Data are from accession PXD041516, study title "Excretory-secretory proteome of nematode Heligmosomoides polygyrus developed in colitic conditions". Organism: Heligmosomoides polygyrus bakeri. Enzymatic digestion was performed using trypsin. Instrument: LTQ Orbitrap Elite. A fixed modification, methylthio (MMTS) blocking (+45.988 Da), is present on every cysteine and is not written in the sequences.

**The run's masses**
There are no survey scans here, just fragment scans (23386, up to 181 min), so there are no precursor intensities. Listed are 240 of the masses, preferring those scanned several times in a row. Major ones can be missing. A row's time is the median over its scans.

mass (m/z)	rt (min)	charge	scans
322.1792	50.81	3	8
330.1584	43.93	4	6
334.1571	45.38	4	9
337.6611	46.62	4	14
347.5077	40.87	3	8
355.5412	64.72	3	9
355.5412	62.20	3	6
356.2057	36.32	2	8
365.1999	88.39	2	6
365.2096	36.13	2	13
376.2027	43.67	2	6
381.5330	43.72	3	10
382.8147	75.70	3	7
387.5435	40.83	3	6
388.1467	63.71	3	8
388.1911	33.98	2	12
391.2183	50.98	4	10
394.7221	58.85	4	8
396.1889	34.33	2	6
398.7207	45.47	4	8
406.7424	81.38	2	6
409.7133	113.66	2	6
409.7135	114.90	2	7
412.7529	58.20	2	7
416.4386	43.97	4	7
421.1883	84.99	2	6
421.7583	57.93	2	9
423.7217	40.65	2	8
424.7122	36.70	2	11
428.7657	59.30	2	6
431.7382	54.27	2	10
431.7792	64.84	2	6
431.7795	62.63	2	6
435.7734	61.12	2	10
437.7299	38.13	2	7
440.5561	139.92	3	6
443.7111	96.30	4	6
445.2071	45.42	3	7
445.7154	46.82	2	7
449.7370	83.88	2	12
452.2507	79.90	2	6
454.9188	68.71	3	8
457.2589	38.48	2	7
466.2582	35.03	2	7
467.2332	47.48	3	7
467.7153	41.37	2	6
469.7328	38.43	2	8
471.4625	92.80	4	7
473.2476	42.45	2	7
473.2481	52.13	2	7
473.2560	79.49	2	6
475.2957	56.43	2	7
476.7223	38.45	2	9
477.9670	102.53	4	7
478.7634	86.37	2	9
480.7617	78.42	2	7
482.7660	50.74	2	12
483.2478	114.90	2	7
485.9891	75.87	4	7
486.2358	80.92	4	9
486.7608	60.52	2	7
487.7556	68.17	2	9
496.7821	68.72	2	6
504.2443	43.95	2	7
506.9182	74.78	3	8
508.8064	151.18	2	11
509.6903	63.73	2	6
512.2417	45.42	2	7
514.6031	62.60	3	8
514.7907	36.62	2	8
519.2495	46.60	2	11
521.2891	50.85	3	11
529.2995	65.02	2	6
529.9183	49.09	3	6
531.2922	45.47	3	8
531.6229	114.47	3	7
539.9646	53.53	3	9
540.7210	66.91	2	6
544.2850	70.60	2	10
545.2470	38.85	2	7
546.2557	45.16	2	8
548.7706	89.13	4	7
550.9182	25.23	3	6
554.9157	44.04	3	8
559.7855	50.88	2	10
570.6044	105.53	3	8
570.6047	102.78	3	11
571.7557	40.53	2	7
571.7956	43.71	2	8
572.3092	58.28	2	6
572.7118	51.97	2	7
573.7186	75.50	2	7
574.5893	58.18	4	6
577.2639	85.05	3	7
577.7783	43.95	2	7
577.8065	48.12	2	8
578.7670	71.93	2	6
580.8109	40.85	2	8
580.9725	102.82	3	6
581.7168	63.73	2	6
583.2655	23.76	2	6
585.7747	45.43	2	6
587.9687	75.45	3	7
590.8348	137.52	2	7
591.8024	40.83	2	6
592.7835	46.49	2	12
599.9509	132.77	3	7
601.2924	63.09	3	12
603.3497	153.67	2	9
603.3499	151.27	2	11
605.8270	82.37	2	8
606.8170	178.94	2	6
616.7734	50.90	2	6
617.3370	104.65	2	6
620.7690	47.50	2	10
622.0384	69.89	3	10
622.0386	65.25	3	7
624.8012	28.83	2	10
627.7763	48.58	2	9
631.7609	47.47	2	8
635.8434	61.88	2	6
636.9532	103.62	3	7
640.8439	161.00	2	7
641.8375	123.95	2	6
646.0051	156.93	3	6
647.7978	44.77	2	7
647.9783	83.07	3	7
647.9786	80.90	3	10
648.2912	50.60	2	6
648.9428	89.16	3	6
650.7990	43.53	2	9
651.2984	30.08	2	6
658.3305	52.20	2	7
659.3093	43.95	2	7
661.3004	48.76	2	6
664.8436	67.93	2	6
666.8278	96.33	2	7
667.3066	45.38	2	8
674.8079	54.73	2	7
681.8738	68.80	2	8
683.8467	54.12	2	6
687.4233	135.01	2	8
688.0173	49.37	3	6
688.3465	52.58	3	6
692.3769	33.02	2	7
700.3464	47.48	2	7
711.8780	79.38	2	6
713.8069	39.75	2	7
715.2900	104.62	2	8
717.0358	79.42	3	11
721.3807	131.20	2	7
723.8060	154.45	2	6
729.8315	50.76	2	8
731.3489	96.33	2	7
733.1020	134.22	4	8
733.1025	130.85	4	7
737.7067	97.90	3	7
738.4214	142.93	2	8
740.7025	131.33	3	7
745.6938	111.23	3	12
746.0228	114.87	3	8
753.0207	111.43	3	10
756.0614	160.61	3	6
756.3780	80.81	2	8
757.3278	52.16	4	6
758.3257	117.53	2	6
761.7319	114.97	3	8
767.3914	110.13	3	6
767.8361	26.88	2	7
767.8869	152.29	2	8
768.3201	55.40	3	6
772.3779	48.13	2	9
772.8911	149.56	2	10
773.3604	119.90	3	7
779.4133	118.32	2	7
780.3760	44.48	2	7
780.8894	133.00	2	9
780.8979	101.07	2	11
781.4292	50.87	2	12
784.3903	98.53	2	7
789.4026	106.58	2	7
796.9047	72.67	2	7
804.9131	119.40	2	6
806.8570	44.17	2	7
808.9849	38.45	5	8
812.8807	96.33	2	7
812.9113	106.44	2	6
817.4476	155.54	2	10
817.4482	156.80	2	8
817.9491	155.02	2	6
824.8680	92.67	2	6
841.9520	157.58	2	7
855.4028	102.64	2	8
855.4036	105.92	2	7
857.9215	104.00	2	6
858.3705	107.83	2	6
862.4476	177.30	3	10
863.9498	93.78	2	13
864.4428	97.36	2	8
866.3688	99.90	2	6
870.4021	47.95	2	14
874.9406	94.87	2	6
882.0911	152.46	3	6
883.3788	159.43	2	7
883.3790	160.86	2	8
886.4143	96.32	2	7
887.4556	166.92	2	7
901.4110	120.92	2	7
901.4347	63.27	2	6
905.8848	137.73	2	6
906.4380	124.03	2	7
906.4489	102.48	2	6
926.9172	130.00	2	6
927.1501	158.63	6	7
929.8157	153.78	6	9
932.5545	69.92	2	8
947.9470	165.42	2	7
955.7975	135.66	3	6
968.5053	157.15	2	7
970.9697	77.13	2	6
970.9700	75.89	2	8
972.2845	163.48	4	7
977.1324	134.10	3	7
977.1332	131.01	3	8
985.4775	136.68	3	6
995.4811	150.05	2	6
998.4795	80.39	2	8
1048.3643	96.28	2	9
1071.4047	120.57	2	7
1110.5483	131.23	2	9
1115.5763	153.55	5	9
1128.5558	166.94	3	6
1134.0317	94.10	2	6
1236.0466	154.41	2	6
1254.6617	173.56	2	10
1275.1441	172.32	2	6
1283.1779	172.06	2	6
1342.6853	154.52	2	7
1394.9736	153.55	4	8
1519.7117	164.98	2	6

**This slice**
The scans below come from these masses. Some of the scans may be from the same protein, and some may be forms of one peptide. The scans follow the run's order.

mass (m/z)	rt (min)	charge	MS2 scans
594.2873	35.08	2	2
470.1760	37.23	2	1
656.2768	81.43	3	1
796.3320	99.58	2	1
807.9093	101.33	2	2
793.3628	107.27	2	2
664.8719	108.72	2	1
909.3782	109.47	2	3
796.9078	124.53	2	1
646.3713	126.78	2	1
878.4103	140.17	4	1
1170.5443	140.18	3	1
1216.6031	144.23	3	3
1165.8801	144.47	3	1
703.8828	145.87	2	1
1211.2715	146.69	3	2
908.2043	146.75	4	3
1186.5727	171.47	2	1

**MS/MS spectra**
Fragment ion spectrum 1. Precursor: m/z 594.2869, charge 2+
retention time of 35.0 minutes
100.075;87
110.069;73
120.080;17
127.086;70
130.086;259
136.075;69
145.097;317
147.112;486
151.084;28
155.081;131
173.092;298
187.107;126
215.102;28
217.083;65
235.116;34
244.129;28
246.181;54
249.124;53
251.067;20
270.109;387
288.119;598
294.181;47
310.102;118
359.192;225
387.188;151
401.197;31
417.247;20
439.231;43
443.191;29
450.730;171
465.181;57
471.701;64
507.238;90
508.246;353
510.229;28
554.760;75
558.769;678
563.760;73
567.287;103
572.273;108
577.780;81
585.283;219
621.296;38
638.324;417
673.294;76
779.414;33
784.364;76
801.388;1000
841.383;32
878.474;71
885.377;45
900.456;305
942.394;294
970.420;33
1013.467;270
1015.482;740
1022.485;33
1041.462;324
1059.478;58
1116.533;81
Marked peaks: no assignments
ID: unknown

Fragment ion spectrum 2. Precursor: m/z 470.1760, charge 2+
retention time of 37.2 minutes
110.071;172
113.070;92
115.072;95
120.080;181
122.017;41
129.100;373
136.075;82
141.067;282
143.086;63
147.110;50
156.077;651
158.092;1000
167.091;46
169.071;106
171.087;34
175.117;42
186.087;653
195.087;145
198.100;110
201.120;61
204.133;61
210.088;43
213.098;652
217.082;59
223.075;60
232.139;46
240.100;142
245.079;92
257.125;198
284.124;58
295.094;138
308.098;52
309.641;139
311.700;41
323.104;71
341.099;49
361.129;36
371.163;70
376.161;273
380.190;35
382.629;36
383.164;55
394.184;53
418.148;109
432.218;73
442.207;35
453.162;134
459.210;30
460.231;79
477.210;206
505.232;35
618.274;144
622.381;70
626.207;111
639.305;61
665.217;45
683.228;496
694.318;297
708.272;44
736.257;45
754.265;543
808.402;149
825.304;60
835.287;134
Marked peaks:
m/z 110.071: imm. H
m/z 136.075: imm. Y
m/z 156.077: y1
m/z 158.092: a2
m/z 186.087: b2
m/z 195.087: y2-H2O
m/z 213.098: y2
m/z 240.100: b3-NH3
m/z 257.125: b3
m/z 376.161: y3
m/z 477.210: y4
m/z 626.207: y5
m/z 665.217: y6-H2O
m/z 683.228: y6
m/z 736.257: y7-H2O
m/z 754.265: y7
m/z 825.304: y8
ID: NAAGCTYGH
Confidence: near certain
Source protein: Venom allergen/ancylostoma secreted protein-like 3 isoform 1 (G4XWX0)

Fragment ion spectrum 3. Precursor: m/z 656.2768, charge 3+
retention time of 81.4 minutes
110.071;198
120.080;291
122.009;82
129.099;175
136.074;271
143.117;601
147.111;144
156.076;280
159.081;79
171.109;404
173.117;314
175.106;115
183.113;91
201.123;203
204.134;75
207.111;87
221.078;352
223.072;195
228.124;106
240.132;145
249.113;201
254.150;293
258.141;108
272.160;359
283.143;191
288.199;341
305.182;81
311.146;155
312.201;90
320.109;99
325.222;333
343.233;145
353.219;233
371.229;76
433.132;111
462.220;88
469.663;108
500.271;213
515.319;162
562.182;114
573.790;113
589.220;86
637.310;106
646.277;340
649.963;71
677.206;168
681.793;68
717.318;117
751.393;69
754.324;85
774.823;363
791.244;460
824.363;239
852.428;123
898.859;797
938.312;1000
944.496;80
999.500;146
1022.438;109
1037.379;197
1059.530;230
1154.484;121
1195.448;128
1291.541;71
Marked peaks:
m/z 110.071: imm. H
m/z 136.074: imm. Y
m/z 143.117: a2
m/z 147.111: y1
m/z 258.141: y2-H2O
m/z 320.109: b3
m/z 462.220: y4
m/z 646.277: y11(2+)
m/z 681.793: y12(2+)
m/z 717.318: y13(2+)
m/z 754.324: y6
m/z 774.823: y14(2+)
m/z 824.363: y15(2+)
m/z 898.859: y16(2+)
m/z 1154.484: y10
m/z 1291.541: y11
ID: GLCVDAAHADDVYEGEEK
Confidence: near certain
Source protein: Venom allergen/ancylostoma secreted protein-like 3 isoform 1 (G4XWX0)

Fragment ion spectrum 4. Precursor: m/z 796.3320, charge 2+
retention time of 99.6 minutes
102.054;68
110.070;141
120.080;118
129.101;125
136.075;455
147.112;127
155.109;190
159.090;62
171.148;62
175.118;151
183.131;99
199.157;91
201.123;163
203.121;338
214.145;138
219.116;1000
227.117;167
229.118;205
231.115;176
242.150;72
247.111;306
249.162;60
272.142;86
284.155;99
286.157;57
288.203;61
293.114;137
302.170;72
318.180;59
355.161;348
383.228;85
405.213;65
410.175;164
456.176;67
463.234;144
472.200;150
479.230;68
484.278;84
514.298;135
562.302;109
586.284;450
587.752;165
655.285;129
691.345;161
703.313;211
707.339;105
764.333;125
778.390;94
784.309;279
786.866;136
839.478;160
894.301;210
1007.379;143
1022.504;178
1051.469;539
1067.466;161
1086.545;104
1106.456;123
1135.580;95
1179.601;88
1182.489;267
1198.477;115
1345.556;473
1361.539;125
Marked peaks:
m/z 102.054: imm. E
m/z 129.101: y1-H2O
m/z 136.075: imm. Y
m/z 147.112: y1
m/z 219.116: a2
m/z 247.111: b2
m/z 410.175: b3
m/z 463.234: y4
m/z 562.302: y5
m/z 691.345: y6
m/z 764.333: p-CH4SO(2+)
m/z 1067.466: y9
m/z 1182.489: y10
m/z 1345.556: y11
ID: M[Oxidation]VYDCNIEVNAMK
Confidence: near certain
Source protein: Venom allergen/ancylostoma secreted protein-like 3 isoform 1 (G4XWX0)

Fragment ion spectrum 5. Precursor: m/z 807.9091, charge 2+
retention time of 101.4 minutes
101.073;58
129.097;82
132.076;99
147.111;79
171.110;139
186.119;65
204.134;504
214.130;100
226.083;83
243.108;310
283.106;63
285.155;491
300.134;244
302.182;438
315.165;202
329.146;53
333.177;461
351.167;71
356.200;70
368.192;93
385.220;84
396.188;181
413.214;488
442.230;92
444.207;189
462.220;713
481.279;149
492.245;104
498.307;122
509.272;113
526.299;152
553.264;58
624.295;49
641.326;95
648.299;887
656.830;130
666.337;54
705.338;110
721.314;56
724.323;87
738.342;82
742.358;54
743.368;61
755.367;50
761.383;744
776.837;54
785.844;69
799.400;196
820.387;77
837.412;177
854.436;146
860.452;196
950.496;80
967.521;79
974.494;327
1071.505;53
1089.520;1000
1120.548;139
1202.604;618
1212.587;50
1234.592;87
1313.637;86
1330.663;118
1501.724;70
Marked peaks:
m/z 147.111: y1
m/z 171.110: b2
m/z 204.134: y2
m/z 243.108: internal NQ
m/z 285.155: b3
m/z 315.165: y3-H2O
m/z 329.146: internal DNV
m/z 333.177: y3
m/z 385.220: a4
m/z 396.188: b4-NH3
m/z 413.214: b4
m/z 442.230: internal LDNV
m/z 444.207: y4-H2O
m/z 462.220: y4
m/z 498.307: a5
m/z 509.272: b5-NH3
m/z 526.299: b5
m/z 624.295: b6-NH3
m/z 641.326: b6
m/z 648.299: y5
m/z 656.830: y11-H2O(2+)
m/z 738.342: b7-NH3
m/z 742.358: y13-H2O(2+)
m/z 743.368: y6-H2O
m/z 755.367: b7
m/z 761.383: y6
m/z 799.400: p-NH3(2+)
m/z 837.412: b8-NH3
m/z 854.436: b8
m/z 860.452: y7
m/z 950.496: b9-NH3
m/z 967.521: b9
m/z 974.494: y8
m/z 1071.505: y9-H2O
m/z 1089.520: y9
m/z 1202.604: y10
m/z 1313.637: y11-NH3
m/z 1330.663: y11
m/z 1501.724: y13
ID: LGNQLDNVLWEEGK
Confidence: near certain
Source protein: Venom allergen/ancylostoma secreted protein-like 3 isoform 1 (G4XWX0)

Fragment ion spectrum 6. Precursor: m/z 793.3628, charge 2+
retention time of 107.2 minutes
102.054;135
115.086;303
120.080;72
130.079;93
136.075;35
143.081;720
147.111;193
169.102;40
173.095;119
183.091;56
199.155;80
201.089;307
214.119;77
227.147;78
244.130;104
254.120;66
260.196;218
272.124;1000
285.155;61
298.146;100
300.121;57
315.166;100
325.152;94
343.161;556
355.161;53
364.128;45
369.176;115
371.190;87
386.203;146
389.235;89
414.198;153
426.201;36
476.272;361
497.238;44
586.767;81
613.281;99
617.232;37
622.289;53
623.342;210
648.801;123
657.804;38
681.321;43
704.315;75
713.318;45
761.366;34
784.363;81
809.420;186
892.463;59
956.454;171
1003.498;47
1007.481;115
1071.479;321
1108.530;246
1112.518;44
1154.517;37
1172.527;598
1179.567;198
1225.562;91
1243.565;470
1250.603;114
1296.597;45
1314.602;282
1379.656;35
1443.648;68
Marked peaks:
m/z 102.054: imm. E
m/z 115.086: a2
m/z 120.080: imm. F
m/z 143.081: b2
m/z 147.111: y1
m/z 244.130: a3
m/z 260.196: y2
m/z 272.124: b3
m/z 315.166: a4
m/z 325.152: b4-H2O
m/z 343.161: b4
m/z 386.203: a5
m/z 389.235: y3
m/z 414.198: b5
m/z 476.272: y4
m/z 497.238: b6-H2O
m/z 586.767: y9(2+)
m/z 613.281: y10-H2O(2+)
m/z 622.289: y10(2+)
m/z 623.342: y5
m/z 648.801: y11-H2O(2+)
m/z 657.804: y11(2+)
m/z 713.318: y12-H2O(2+)
m/z 761.366: p-CH4SO(2+)
m/z 784.363: p-H2O(2+)
m/z 809.420: y6
m/z 956.454: y7
m/z 1007.481: y8-CH4SO
m/z 1071.479: y8
m/z 1108.530: y9-CH4SO
m/z 1154.517: y9-H2O
m/z 1172.527: y9
m/z 1179.567: y10-CH4SO
m/z 1225.562: y10-H2O
m/z 1243.565: y10
m/z 1250.603: y11-CH4SO
m/z 1296.597: y11-H2O
m/z 1314.602: y11
m/z 1443.648: y12
ID: AAEAATDM[Oxidation]WFSELK
Confidence: near certain
Source protein: Venom allergen/ancylostoma secreted protein-like 3 isoform 1 (G4XWX0)

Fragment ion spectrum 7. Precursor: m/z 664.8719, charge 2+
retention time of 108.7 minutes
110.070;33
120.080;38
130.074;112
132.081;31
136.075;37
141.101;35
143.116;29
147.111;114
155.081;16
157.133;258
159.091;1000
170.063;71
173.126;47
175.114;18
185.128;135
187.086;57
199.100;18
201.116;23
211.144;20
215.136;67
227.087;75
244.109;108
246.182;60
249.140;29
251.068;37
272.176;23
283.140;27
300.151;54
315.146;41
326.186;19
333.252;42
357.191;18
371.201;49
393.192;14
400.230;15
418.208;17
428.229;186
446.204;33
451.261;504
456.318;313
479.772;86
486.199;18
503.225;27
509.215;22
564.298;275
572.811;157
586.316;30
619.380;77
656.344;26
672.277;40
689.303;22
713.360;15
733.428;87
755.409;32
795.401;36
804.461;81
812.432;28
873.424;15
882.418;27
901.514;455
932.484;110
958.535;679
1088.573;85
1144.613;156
Marked peaks:
m/z 136.075: imm. Y
m/z 147.111: y1
m/z 155.081: internal GP
m/z 157.133: a2
m/z 159.091: imm. W
m/z 185.128: b2
m/z 211.144: internal PL
m/z 244.109: internal WG
m/z 246.182: y2
m/z 283.140: internal PAN
m/z 357.191: internal LWG
m/z 428.229: b4
m/z 446.204: internal PANY
m/z 451.261: y8(2+)
m/z 456.318: y4
m/z 479.772: y9(2+)
m/z 564.298: y10-NH3(2+)
m/z 572.811: y10(2+)
m/z 619.380: y5
m/z 656.344: internal PANYPL
m/z 733.428: y6
m/z 804.461: y7
m/z 873.424: b8
m/z 901.514: y8
m/z 958.535: y9
m/z 1144.613: y10
ID: ALWGPANYPLVK
Confidence: near certain
Source protein: Venom allergen/ancylostoma secreted protein-like 3 isoform 1 (G4XWX0)

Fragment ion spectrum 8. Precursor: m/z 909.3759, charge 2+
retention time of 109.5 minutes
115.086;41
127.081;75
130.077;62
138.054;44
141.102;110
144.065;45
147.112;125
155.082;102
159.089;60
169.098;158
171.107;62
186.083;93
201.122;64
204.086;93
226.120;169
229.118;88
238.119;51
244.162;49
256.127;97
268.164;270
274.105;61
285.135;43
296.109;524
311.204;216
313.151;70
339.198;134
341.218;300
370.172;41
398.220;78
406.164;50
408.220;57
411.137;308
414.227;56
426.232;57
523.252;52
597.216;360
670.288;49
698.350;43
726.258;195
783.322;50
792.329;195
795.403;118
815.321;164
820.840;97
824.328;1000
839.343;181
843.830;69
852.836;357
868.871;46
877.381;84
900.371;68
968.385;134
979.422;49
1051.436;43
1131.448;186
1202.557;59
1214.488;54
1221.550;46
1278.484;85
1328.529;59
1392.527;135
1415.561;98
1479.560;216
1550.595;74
Marked peaks:
m/z 141.102: internal PA-CO
m/z 147.112: y1
m/z 155.082: internal GP
m/z 159.089: imm. W
m/z 169.098: internal PA
m/z 226.120: internal GPA
m/z 238.119: internal PAS-H2O
m/z 256.127: internal PAS
m/z 268.164: b3
m/z 296.109: y2
m/z 313.151: internal GPAS
m/z 370.172: internal PASN
m/z 408.220: b5-H2O
m/z 411.137: y3
m/z 426.232: b5
m/z 523.252: b6-NH3
m/z 597.216: y4
m/z 670.288: b7-NH3
m/z 726.258: y5
m/z 792.329: y13-CH4SO(2+)
m/z 815.321: y13-H2O(2+)
m/z 820.840: y14-CH4SO(2+)
m/z 824.328: y13(2+)
m/z 839.343: y6
m/z 843.830: y14-H2O(2+)
m/z 852.836: y14(2+)
m/z 877.381: p-CH4SO(2+)
m/z 900.371: p-H2O(2+)
m/z 968.385: y7
m/z 979.422: b9
m/z 1131.448: y8
m/z 1214.488: y9-CH4SO
m/z 1221.550: b11
m/z 1278.484: y9
m/z 1328.529: y10-CH4SO
m/z 1392.527: y10
m/z 1415.561: y11-CH4SO
m/z 1479.560: y11
m/z 1550.595: y12
ID: LGPASNM[Oxidation]YELEWDCK
Confidence: very likely
Source protein: Venom allergen/ancylostoma secreted protein-like 3 isoform 1 (G4XWX0)

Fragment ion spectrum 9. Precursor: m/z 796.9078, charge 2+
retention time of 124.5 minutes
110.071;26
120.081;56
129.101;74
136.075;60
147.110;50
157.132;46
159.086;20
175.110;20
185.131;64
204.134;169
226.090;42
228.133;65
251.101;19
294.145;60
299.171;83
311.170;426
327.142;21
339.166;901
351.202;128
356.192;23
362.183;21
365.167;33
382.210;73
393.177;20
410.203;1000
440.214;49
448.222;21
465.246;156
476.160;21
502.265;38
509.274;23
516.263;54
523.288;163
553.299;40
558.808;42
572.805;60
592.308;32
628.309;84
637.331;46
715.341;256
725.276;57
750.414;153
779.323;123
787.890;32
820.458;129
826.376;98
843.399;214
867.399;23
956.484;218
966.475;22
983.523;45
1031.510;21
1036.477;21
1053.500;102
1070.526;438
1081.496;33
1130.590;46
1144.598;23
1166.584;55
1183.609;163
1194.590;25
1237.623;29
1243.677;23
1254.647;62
Marked peaks:
m/z 120.081: imm. F
m/z 129.101: y1-H2O
m/z 136.075: imm. Y
m/z 147.110: y1
m/z 204.134: y2
m/z 228.133: internal NI
m/z 251.101: internal SY
m/z 299.171: internal NIA
m/z 311.170: a3
m/z 339.166: b3
m/z 351.202: y3
m/z 356.192: internal NLQ
m/z 382.210: a4
m/z 393.177: b4-NH3
m/z 410.203: b4
m/z 448.222: y4-NH3
m/z 465.246: y4
m/z 523.288: b5
m/z 592.308: y10(2+)
m/z 628.309: y5
m/z 637.331: b6
m/z 715.341: y6
m/z 750.414: b7
m/z 826.376: y7-NH3
m/z 843.399: y7
m/z 956.484: y8
m/z 1053.500: y9-NH3
m/z 1070.526: y9
m/z 1166.584: y10-NH3
m/z 1183.609: y10
m/z 1237.623: y11-NH3
m/z 1254.647: y11
ID: [Gln->pyro-Glu]-QNIALNLQSYNFGK
Confidence: near certain
Source protein: Venom allergen/ancylostoma secreted protein-like 3 isoform 1 (G4XWX0)

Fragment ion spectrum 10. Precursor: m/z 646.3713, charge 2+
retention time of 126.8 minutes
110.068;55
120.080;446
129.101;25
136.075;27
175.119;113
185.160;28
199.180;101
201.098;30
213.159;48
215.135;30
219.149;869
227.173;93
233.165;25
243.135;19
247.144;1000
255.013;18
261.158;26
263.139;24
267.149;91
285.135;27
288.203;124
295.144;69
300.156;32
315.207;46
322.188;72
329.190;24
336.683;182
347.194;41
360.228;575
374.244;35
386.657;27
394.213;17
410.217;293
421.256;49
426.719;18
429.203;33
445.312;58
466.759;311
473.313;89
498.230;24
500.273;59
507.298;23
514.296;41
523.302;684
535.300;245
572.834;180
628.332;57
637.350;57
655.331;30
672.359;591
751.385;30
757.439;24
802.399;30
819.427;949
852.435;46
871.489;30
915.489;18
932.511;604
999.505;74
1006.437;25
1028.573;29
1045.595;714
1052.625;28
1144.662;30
Marked peaks:
m/z 120.080: imm. F
m/z 175.119: y1
m/z 213.159: internal VL
m/z 219.149: a2
m/z 233.165: internal LF-CO
m/z 247.144: b2
m/z 261.158: internal LF
m/z 285.135: internal FH
m/z 322.188: y2
m/z 336.683: y5(2+)
m/z 360.228: b3
m/z 374.244: internal LLF
m/z 410.217: y6(2+)
m/z 421.256: y3
m/z 466.759: y7(2+)
m/z 473.313: b4
m/z 523.302: y8(2+)
m/z 535.300: y4
m/z 572.834: y9(2+)
m/z 655.331: y5-NH3
m/z 672.359: y5
m/z 757.439: b6
m/z 802.399: y6-NH3
m/z 819.427: y6
m/z 871.489: b7
m/z 915.489: y7-NH3
m/z 932.511: y7
m/z 1028.573: y8-NH3
m/z 1045.595: y8
m/z 1144.662: y9
ID: FVLLFHNVFR
Confidence: near certain
Source protein: Venom allergen/ancylostoma secreted protein-like 3 isoform 1 (G4XWX0)

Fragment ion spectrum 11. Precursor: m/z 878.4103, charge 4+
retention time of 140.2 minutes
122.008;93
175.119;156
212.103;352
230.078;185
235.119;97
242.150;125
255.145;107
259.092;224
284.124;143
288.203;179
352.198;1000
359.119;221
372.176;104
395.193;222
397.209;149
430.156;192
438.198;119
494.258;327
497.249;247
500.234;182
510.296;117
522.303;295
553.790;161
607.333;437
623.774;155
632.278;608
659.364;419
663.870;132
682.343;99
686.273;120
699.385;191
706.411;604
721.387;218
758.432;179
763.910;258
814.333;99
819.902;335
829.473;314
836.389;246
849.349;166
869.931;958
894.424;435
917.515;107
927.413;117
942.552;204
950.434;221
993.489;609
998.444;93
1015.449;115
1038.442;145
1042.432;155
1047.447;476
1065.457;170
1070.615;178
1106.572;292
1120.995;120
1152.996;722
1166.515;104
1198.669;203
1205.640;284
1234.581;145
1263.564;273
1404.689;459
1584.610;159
Marked peaks:
m/z 175.119: y1
m/z 259.092: b2
m/z 284.124: internal PEG
m/z 288.203: y2
m/z 372.176: b3
m/z 395.193: internal PPAE
m/z 397.209: internal PAEV
m/z 438.198: internal PNPE
m/z 494.258: internal PPAEV
m/z 500.234: b4
m/z 623.774: y11-NH3(2+)
m/z 836.389: y7
m/z 849.349: y15(2+)
m/z 894.424: b8
m/z 950.434: y8
m/z 993.489: b9
m/z 1015.449: y19-CH4SO(2+)
m/z 1038.442: y19-H2O(2+)
m/z 1047.447: y19(2+)
m/z 1065.457: y9
m/z 1106.572: b10
m/z 1120.995: y21-CH4SO(2+)
m/z 1152.996: y21(2+)
m/z 1166.515: y10
m/z 1205.640: b11
m/z 1263.564: y11
m/z 1584.610: y14
ID: EEIQPPAEVIVPNPEGIIGDCPTDNGM[Oxidation]TNEIR as its M+1 isotope
Confidence: near certain
Source protein: Venom allergen/ancylostoma secreted protein-like 3 isoform 1 (G4XWX0)

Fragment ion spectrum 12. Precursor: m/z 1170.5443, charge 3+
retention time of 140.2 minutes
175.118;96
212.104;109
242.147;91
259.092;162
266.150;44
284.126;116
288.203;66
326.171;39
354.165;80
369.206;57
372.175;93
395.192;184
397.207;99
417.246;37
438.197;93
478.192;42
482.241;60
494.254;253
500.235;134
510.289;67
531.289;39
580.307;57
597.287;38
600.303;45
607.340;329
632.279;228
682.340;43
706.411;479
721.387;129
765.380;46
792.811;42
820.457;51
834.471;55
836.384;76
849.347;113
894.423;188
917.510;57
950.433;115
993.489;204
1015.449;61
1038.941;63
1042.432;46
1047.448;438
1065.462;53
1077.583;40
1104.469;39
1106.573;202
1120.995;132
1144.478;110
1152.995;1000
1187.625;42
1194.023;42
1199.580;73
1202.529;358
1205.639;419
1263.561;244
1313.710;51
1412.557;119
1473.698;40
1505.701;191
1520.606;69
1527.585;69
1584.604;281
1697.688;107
Marked peaks:
m/z 175.118: y1
m/z 212.104: internal PN
m/z 242.147: internal IQ
m/z 259.092: b2
m/z 266.150: y4(2+)
m/z 284.126: internal PEG
m/z 288.203: y2
m/z 354.165: b3-H2O
m/z 372.175: b3
m/z 395.192: internal PPAE
m/z 397.207: internal PAEV
m/z 417.246: y3
m/z 438.197: internal PNPE
m/z 500.235: b4
m/z 510.289: internal PAEVI
m/z 531.289: y4
m/z 597.287: b5
m/z 607.340: internal PPAEVI
m/z 632.279: y11(2+)
m/z 765.380: b7
m/z 792.811: y14(2+)
m/z 836.384: y7
m/z 849.347: y15(2+)
m/z 894.423: b8
m/z 950.433: y8
m/z 993.489: b9
m/z 1015.449: y19-CH4SO(2+)
m/z 1038.941: y19-NH3(2+)
m/z 1047.448: y19(2+)
m/z 1065.462: y9
m/z 1104.469: y20(2+)
m/z 1106.573: b10
m/z 1120.995: y21-CH4SO(2+)
m/z 1144.478: y21-NH3(2+)
m/z 1152.995: y21(2+)
m/z 1187.625: b11-H2O
m/z 1194.023: y22-NH3(2+)
m/z 1202.529: y22(2+)
m/z 1205.639: b11
m/z 1263.561: y11
m/z 1412.557: y12
m/z 1473.698: y28-CH4SO(2+)
m/z 1505.701: y28(2+)
m/z 1520.606: y14-CH4SO
m/z 1527.585: y13
m/z 1584.604: y14
m/z 1697.688: y15
ID: EEIQPPAEVIVPNPEGIIGDCPTDNGM[Oxidation]TNEIR
Confidence: near certain
Source protein: Venom allergen/ancylostoma secreted protein-like 3 isoform 1 (G4XWX0)

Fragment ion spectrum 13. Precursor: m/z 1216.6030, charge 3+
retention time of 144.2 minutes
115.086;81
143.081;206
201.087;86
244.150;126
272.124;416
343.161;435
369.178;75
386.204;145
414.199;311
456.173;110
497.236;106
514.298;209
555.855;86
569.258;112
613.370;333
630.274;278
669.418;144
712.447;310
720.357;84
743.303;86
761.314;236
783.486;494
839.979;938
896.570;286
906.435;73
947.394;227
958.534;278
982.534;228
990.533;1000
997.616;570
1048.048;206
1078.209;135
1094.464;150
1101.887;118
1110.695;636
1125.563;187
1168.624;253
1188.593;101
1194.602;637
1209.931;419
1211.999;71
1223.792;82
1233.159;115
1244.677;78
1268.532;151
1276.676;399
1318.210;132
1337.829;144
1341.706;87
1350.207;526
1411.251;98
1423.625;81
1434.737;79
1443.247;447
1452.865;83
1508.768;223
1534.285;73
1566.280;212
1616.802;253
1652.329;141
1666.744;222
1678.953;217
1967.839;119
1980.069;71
Marked peaks:
m/z 115.086: a2
m/z 143.081: b2
m/z 201.087: internal AE
m/z 272.124: b3
m/z 343.161: b4
m/z 386.204: a5
m/z 414.199: b5
m/z 456.173: internal PEDN
m/z 497.236: b6-H2O
m/z 555.855: y10(2+)
m/z 569.258: internal PEDNI
m/z 630.274: b7
m/z 669.418: y12(2+)
m/z 712.447: y6
m/z 743.303: b8-H2O
m/z 761.314: b8
m/z 783.486: y7
m/z 839.979: y15(2+)
m/z 896.570: y8
m/z 947.394: b9
m/z 990.533: y18(2+)
m/z 997.616: y9
m/z 1048.048: y19(2+)
m/z 1094.464: b10
m/z 1110.695: y10
m/z 1125.563: y30(3+)
m/z 1209.931: p-H2O(3+)
m/z 1223.792: y11
m/z 1233.159: y22(2+)
m/z 1276.676: y23(2+)
m/z 1337.829: y12
m/z 1341.706: y24-NH3(2+)
m/z 1350.207: y24(2+)
m/z 1423.625: b13
m/z 1434.737: y25-NH3(2+)
m/z 1443.247: y25(2+)
m/z 1452.865: y13
m/z 1508.768: y26(2+)
m/z 1566.280: y27(2+)
m/z 1616.802: y28(2+)
m/z 1652.329: y29(2+)
m/z 1666.744: b15
m/z 1678.953: y15
m/z 1967.839: b18
m/z 1980.069: y18
ID: AAEAATDMWFSELKDP[Oxidation]GMPEDNILTLAVVNRPK as its M+2 isotope
Confidence: very likely
Could also be: AAEAATDMWFSELKDPGM[Oxidation]PEDNILTLAVVNRPK as its M+2 isotope, long shot
The peaks do not settle the modification site.
Source protein: Venom allergen/ancylostoma secreted protein-like 3 isoform 1 (G4XWX0)

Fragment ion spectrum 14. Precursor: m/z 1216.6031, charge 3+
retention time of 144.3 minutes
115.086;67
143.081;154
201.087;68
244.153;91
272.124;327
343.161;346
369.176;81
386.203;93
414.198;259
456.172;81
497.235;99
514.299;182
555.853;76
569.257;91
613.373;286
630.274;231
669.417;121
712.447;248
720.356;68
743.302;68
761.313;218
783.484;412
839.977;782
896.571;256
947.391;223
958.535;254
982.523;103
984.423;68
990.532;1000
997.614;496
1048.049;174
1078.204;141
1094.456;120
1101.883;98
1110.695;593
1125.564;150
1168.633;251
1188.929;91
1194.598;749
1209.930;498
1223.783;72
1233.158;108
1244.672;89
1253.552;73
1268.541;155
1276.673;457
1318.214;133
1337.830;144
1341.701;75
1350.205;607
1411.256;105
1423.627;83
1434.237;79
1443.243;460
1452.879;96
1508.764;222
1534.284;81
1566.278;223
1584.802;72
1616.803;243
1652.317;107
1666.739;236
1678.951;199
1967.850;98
Marked peaks:
m/z 115.086: a2
m/z 143.081: b2
m/z 201.087: internal AE
m/z 272.124: b3
m/z 343.161: b4
m/z 386.203: a5
m/z 414.198: b5
m/z 456.172: internal PEDN
m/z 497.235: b6-H2O
m/z 555.853: y10(2+)
m/z 569.257: internal PEDNI
m/z 613.373: y5
m/z 630.274: b7
m/z 669.417: y12(2+)
m/z 712.447: y6
m/z 743.302: b8-H2O
m/z 761.313: b8
m/z 783.484: y7
m/z 839.977: y15(2+)
m/z 896.571: y8
m/z 947.391: b9
m/z 984.423: b18(2+)
m/z 990.532: y18(2+)
m/z 997.614: y9
m/z 1048.049: y19(2+)
m/z 1094.456: b10
m/z 1110.695: y10
m/z 1125.564: y30(3+)
m/z 1168.633: y21(2+)
m/z 1209.930: p-H2O(3+)
m/z 1223.783: y11
m/z 1233.158: y22(2+)
m/z 1268.541: b23(2+)
m/z 1276.673: y23(2+)
m/z 1337.830: y12
m/z 1341.701: y24-NH3(2+)
m/z 1350.205: y24(2+)
m/z 1423.627: b13
m/z 1434.237: y25-H2O(2+)
m/z 1443.243: y25(2+)
m/z 1508.764: y26(2+)
m/z 1566.278: y27(2+)
m/z 1616.803: y28(2+)
m/z 1652.317: y29(2+)
m/z 1666.739: b15
m/z 1678.951: y15
m/z 1967.850: b18
ID: AAEAATDMWFSELKDP[Oxidation]GMPEDNILTLAVVNRPK as its M+2 isotope
Confidence: very likely
Could also be: AAEAATDMWFSELKDPGM[Oxidation]PEDNILTLAVVNRPK as its M+2 isotope, long shot
The peaks do not settle the modification site.
Source protein: Venom allergen/ancylostoma secreted protein-like 3 isoform 1 (G4XWX0)

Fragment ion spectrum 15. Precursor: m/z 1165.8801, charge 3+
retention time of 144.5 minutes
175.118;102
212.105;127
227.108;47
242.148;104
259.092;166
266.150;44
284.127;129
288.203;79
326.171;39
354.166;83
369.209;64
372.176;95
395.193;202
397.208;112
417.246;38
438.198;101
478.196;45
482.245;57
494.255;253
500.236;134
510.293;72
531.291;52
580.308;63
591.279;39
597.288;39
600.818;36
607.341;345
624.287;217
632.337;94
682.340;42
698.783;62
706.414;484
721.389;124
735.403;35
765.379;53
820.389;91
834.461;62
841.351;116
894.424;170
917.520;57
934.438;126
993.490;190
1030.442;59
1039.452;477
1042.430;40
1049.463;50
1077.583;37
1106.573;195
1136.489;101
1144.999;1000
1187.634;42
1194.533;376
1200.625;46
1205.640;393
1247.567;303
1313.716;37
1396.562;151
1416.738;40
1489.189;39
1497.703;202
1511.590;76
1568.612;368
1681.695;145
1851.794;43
Marked peaks:
m/z 175.118: y1
m/z 212.105: internal PN
m/z 242.148: internal IQ
m/z 259.092: b2
m/z 266.150: y4(2+)
m/z 288.203: y2
m/z 354.166: b3-H2O
m/z 372.176: b3
m/z 395.193: internal PPAE
m/z 397.208: internal PAEV
m/z 417.246: y3
m/z 438.198: internal PNPE
m/z 500.236: b4
m/z 510.293: internal PAEVI
m/z 531.291: y4
m/z 597.288: b5
m/z 607.341: internal PPAEVI
m/z 624.287: y11(2+)
m/z 632.337: y5
m/z 698.783: y12(2+)
m/z 765.379: b7
m/z 841.351: y15(2+)
m/z 894.424: b8
m/z 934.438: y8
m/z 993.490: b9
m/z 1030.442: y19-H2O(2+)
m/z 1039.452: y19(2+)
m/z 1049.463: y9
m/z 1106.573: b10
m/z 1136.489: y21-NH3(2+)
m/z 1144.999: y21(2+)
m/z 1187.634: b11-H2O
m/z 1194.533: y22(2+)
m/z 1205.640: b11
m/z 1247.567: y11
m/z 1396.562: y12
m/z 1416.738: b13
m/z 1489.189: y28-NH3(2+)
m/z 1497.703: y28(2+)
m/z 1511.590: y13
m/z 1568.612: y14
m/z 1681.695: y15
m/z 1851.794: y17
ID: EEIQPPAEVIVPNPEGIIGDCPTDNGMTNEIR as its M+2 isotope
Confidence: near certain
Source protein: Venom allergen/ancylostoma secreted protein-like 3 isoform 1 (G4XWX0)

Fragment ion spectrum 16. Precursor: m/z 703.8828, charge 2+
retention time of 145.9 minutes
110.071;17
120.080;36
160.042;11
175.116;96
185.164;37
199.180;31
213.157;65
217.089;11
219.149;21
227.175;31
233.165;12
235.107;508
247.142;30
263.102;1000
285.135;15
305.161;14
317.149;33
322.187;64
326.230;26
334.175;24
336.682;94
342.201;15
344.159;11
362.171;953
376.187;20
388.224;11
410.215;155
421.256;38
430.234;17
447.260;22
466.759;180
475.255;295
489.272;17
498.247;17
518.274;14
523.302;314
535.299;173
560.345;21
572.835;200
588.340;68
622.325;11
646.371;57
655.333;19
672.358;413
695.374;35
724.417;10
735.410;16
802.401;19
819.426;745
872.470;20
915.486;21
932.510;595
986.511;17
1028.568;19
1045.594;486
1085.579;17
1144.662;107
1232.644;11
Relative to scan 10, this peptide measures about 115.02 Da heavier. Recurring here: that scan's y6, y6(2+), y7, y7(2+), y8, y8(2+), y9 and y9(2+). Moved by the same mass: scan 10's b2 to 362.171 (b3 here), b3 to 475.255 (b4 here), b4 to 588.340 (b5 here), b6 to 872.470 (b7 here), b7 to 986.511 (b8 here).
Marked peaks:
m/z 110.071: imm. H
m/z 120.080: imm. F
m/z 199.180: internal LL-CO
m/z 219.149: internal FV-CO
m/z 227.175: internal LL
m/z 235.107: a2
m/z 247.142: internal FV
m/z 263.102: b2
m/z 285.135: internal FH
m/z 305.161: y2-NH3
m/z 322.187: y2
m/z 334.175: a3
m/z 336.682: y5(2+)
m/z 344.159: b3-H2O
m/z 362.171: b3
m/z 410.215: y6(2+)
m/z 421.256: y3
m/z 447.260: a4
m/z 466.759: y7(2+)
m/z 475.255: b4
m/z 498.247: internal FHNV
m/z 518.274: y4-NH3
m/z 523.302: y8(2+)
m/z 535.299: y4
m/z 560.345: a5
m/z 572.835: y9(2+)
m/z 588.340: b5
m/z 646.371: y10(2+)
m/z 655.333: y5-NH3
m/z 672.358: y5
m/z 695.374: p-NH3(2+)
m/z 735.410: b6
m/z 802.401: y6-NH3
m/z 819.426: y6
m/z 872.470: b7
m/z 915.486: y7-NH3
m/z 932.510: y7
m/z 986.511: b8
m/z 1028.568: y8-NH3
m/z 1045.594: y8
m/z 1085.579: b9
m/z 1144.662: y9
m/z 1232.644: b10
ID: DFVLLFHNVFR
Confidence: near certain
Source protein: Venom allergen/ancylostoma secreted protein-like 3 isoform 1 (G4XWX0)

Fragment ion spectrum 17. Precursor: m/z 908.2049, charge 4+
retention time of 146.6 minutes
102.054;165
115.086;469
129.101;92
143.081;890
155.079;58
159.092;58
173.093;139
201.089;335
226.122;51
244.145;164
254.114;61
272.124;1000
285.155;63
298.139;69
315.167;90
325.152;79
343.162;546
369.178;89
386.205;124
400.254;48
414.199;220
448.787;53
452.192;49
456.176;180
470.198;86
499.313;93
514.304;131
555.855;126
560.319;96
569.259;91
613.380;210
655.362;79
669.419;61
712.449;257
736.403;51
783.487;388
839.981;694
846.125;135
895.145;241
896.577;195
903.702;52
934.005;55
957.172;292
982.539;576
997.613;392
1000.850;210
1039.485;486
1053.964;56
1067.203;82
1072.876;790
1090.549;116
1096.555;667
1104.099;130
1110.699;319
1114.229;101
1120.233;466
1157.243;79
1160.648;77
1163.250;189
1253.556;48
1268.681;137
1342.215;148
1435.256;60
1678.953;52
Against scan 6, this peptide measures about 2044.08 Da heavier. Shared peaks include scan 6's b2, b3, b4 and b5.
Marked peaks:
m/z 102.054: imm. E
m/z 115.086: a2
m/z 129.101: y1-H2O
m/z 143.081: b2
m/z 159.092: imm. W
m/z 173.093: internal AT
m/z 201.089: internal AE
m/z 254.114: b3-H2O
m/z 272.124: b3
m/z 315.167: a4
m/z 325.152: b4-H2O
m/z 343.162: b4
m/z 386.205: a5
m/z 414.199: b5
m/z 448.787: y8(2+)
m/z 456.176: internal PEDN
m/z 499.313: y9(2+)
m/z 555.855: y10(2+)
m/z 560.319: y15(3+)
m/z 569.259: internal PEDNI
m/z 613.380: y5
m/z 655.362: y18(3+)
m/z 669.419: y12(2+)
m/z 712.449: y6
m/z 736.403: y20(3+)
m/z 783.487: y7
m/z 839.981: y15(2+)
m/z 846.125: y23(3+)
m/z 895.145: y24(3+)
m/z 896.577: y8
m/z 903.702: p-H2O(4+)
m/z 934.005: y17(2+)
m/z 957.172: y25(3+)
m/z 982.539: y18(2+)
m/z 997.613: y9
m/z 1000.850: y26(3+)
m/z 1072.876: y28(3+)
m/z 1096.555: y29(3+)
m/z 1104.099: y20(2+)
m/z 1110.699: y10
m/z 1120.233: y30(3+)
m/z 1160.648: y21(2+)
m/z 1163.250: y31(3+)
m/z 1268.681: y23(2+)
m/z 1342.215: y24(2+)
m/z 1435.256: y25(2+)
m/z 1678.953: y15
ID: AAEAATDMWFSELKDPGMPEDNILTLAVVNRPK
Confidence: near certain
Source protein: Venom allergen/ancylostoma secreted protein-like 3 isoform 1 (G4XWX0)

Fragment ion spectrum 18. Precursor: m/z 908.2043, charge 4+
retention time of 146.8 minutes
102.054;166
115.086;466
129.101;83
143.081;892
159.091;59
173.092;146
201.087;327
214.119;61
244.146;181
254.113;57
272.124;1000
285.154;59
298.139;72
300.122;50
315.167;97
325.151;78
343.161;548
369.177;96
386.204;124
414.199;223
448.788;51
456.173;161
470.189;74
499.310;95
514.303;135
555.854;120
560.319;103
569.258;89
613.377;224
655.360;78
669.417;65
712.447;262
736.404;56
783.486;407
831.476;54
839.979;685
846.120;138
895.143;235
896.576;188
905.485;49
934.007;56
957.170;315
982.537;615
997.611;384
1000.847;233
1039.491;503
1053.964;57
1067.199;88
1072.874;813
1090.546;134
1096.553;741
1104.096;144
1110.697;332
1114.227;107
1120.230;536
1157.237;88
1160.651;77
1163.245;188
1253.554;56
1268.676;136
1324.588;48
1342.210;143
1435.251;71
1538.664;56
The same precursor as scan 17 and at about the same time. Shared peaks include that scan's y24(3+), y25(2+), y25(3+), y26(3+), y28(3+), y29(3+), y30(3+) and y31(3+).
Marked peaks:
m/z 102.054: imm. E
m/z 115.086: a2
m/z 129.101: y1-H2O
m/z 143.081: b2
m/z 159.091: imm. W
m/z 173.092: internal AT
m/z 201.087: internal AE
m/z 214.119: internal VN
m/z 254.113: b3-H2O
m/z 272.124: b3
m/z 315.167: a4
m/z 325.151: b4-H2O
m/z 343.161: b4
m/z 386.204: a5
m/z 414.199: b5
m/z 448.788: y8(2+)
m/z 456.173: internal PEDN
m/z 499.310: y9(2+)
m/z 555.854: y10(2+)
m/z 560.319: y15(3+)
m/z 569.258: internal PEDNI
m/z 613.377: y5
m/z 655.360: y18(3+)
m/z 669.417: y12(2+)
m/z 712.447: y6
m/z 736.404: y20(3+)
m/z 783.486: y7
m/z 839.979: y15(2+)
m/z 846.120: y23(3+)
m/z 895.143: y24(3+)
m/z 896.576: y8
m/z 934.007: y17(2+)
m/z 957.170: y25(3+)
m/z 982.537: y18(2+)
m/z 997.611: y9
m/z 1000.847: y26(3+)
m/z 1072.874: y28(3+)
m/z 1096.553: y29(3+)
m/z 1104.096: y20(2+)
m/z 1110.697: y10
m/z 1120.230: y30(3+)
m/z 1163.245: y31(3+)
m/z 1268.676: y23(2+)
m/z 1342.210: y24(2+)
m/z 1435.251: y25(2+)
ID: AAEAATDMWFSELKDPGMPEDNILTLAVVNRPK
Confidence: near certain
Source protein: Venom allergen/ancylostoma secreted protein-like 3 isoform 1 (G4XWX0)

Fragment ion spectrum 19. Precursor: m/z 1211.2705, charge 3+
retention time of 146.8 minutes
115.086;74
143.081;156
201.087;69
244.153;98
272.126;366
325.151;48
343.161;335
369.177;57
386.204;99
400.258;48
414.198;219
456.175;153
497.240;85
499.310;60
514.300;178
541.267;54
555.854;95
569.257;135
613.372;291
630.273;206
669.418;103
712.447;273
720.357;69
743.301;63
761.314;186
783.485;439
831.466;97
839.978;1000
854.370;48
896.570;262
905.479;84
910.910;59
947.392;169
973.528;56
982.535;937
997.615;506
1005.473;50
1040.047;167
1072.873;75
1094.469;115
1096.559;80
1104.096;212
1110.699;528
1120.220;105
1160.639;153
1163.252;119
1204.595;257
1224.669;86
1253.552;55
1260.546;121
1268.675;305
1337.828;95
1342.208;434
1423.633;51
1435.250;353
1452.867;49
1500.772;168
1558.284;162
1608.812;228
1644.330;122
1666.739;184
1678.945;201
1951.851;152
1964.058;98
Marked peaks:
m/z 115.086: a2
m/z 143.081: b2
m/z 201.087: internal AE
m/z 272.126: b3
m/z 325.151: b4-H2O
m/z 343.161: b4
m/z 386.204: a5
m/z 414.198: b5
m/z 456.175: internal PEDN
m/z 497.240: b6-H2O
m/z 499.310: y9(2+)
m/z 555.854: y10(2+)
m/z 569.257: internal PEDNI
m/z 613.372: y5
m/z 630.273: b7
m/z 669.418: y12(2+)
m/z 712.447: y6
m/z 743.301: b8-H2O
m/z 761.314: b8
m/z 783.485: y7
m/z 831.466: y15-NH3(2+)
m/z 839.978: y15(2+)
m/z 896.570: y8
m/z 910.910: b17(2+)
m/z 947.392: b9
m/z 973.528: y18-H2O(2+)
m/z 982.535: y18(2+)
m/z 997.615: y9
m/z 1040.047: y19(2+)
m/z 1094.469: b10
m/z 1104.096: y20(2+)
m/z 1110.699: y10
m/z 1160.639: y21(2+)
m/z 1163.252: y31(3+)
m/z 1204.595: p-H2O(3+)
m/z 1260.546: b23(2+)
m/z 1268.675: y23(2+)
m/z 1337.828: y12
m/z 1342.208: y24(2+)
m/z 1423.633: b13
m/z 1435.250: y25(2+)
m/z 1452.867: y13
m/z 1500.772: y26(2+)
m/z 1558.284: y27(2+)
m/z 1608.812: y28(2+)
m/z 1644.330: y29(2+)
m/z 1666.739: b15
m/z 1678.945: y15
m/z 1951.851: b18
m/z 1964.058: y18
ID: AAEAATDMWFSELKDPGMPEDNILTLAVVNRPK as its M+2 isotope
Confidence: near certain
Source protein: Venom allergen/ancylostoma secreted protein-like 3 isoform 1 (G4XWX0)

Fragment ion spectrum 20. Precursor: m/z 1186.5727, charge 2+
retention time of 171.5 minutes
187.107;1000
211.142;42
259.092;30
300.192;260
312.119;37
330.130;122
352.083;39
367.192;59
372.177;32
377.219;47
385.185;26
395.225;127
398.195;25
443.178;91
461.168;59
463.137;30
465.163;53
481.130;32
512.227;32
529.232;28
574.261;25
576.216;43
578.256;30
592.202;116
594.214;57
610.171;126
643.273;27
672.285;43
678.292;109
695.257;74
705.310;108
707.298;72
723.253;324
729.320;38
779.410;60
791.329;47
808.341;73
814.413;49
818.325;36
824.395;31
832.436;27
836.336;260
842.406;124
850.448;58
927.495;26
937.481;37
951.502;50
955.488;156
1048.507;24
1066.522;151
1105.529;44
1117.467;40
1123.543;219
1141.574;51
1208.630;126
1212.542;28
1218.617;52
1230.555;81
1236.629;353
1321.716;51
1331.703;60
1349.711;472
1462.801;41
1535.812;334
Marked peaks:
m/z 187.107: y2
m/z 259.092: b2
m/z 300.192: y3
m/z 312.119: b3-H2O
m/z 330.130: b3
m/z 352.083: internal AMC
m/z 385.185: internal PWT
m/z 461.168: b4
m/z 465.163: internal AMCI
m/z 610.171: b5
m/z 695.257: a6
m/z 723.253: b6
m/z 808.341: a7
m/z 818.325: b7-H2O
m/z 836.336: b7
m/z 1117.467: b10
m/z 1212.542: b11-H2O
m/z 1230.555: b11
m/z 1535.812: y15
ID: EEAMCILPPSLPWTATDGILPA as its M+1 isotope
Confidence: very likely
Source protein: Venom allergen/ancylostoma secreted protein-like 3 isoform 1 (G4XWX0)

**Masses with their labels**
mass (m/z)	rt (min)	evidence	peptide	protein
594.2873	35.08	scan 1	unlabelled	-
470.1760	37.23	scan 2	NAAGCTYGH	Venom allergen/ancylostoma secreted protein-like 3 isoform 1 (G4XWX0)
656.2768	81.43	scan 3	GLCVDAAHADDVYEGEEK	Venom allergen/ancylostoma secreted protein-like 3 isoform 1 (G4XWX0)
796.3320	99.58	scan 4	M[Oxidation]VYDCNIEVNAMK	Venom allergen/ancylostoma secreted protein-like 3 isoform 1 (G4XWX0)
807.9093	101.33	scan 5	LGNQLDNVLWEEGK	Venom allergen/ancylostoma secreted protein-like 3 isoform 1 (G4XWX0)
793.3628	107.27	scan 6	AAEAATDM[Oxidation]WFSELK	Venom allergen/ancylostoma secreted protein-like 3 isoform 1 (G4XWX0)
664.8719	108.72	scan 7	ALWGPANYPLVK	Venom allergen/ancylostoma secreted protein-like 3 isoform 1 (G4XWX0)
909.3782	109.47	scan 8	LGPASNM[Oxidation]YELEWDCK	Venom allergen/ancylostoma secreted protein-like 3 isoform 1 (G4XWX0)
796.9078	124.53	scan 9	[Gln->pyro-Glu]-QNIALNLQSYNFGK	Venom allergen/ancylostoma secreted protein-like 3 isoform 1 (G4XWX0)
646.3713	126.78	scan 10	FVLLFHNVFR	Venom allergen/ancylostoma secreted protein-like 3 isoform 1 (G4XWX0)
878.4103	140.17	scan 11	EEIQPPAEVIVPNPEGIIGDCPTDNGM[Oxidation]TNEIR as its M+1 isotope	Venom allergen/ancylostoma secreted protein-like 3 isoform 1 (G4XWX0)
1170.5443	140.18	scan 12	EEIQPPAEVIVPNPEGIIGDCPTDNGM[Oxidation]TNEIR	Venom allergen/ancylostoma secreted protein-like 3 isoform 1 (G4XWX0)
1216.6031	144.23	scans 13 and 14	AAEAATDMWFSELKDP[Oxidation]GMPEDNILTLAVVNRPK as its M+2 isotope (site uncertain)	Venom allergen/ancylostoma secreted protein-like 3 isoform 1 (G4XWX0)
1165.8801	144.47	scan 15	EEIQPPAEVIVPNPEGIIGDCPTDNGMTNEIR as its M+2 isotope	Venom allergen/ancylostoma secreted protein-like 3 isoform 1 (G4XWX0)
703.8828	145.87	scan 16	DFVLLFHNVFR	Venom allergen/ancylostoma secreted protein-like 3 isoform 1 (G4XWX0)
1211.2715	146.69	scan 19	AAEAATDMWFSELKDPGMPEDNILTLAVVNRPK as its M+2 isotope	Venom allergen/ancylostoma secreted protein-like 3 isoform 1 (G4XWX0)
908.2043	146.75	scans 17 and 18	AAEAATDMWFSELKDPGMPEDNILTLAVVNRPK	Venom allergen/ancylostoma secreted protein-like 3 isoform 1 (G4XWX0)
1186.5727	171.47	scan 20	EEAMCILPPSLPWTATDGILPA as its M+1 isotope	Venom allergen/ancylostoma secreted protein-like 3 isoform 1 (G4XWX0)

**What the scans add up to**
- Scans 2, 3, 4, 5, 6, 7, 8, 9, 10, 11, 12, 13, 14, 15, 16, 17, 18, 19 and 20: 13 peptides of Venom allergen/ancylostoma secreted protein-like 3 isoform 1 (G4XWX0). These scans cover residues 37-61, 64-78, 179-192, 212-261, 300-321, 336-380 and 448-469 of its 469 residues.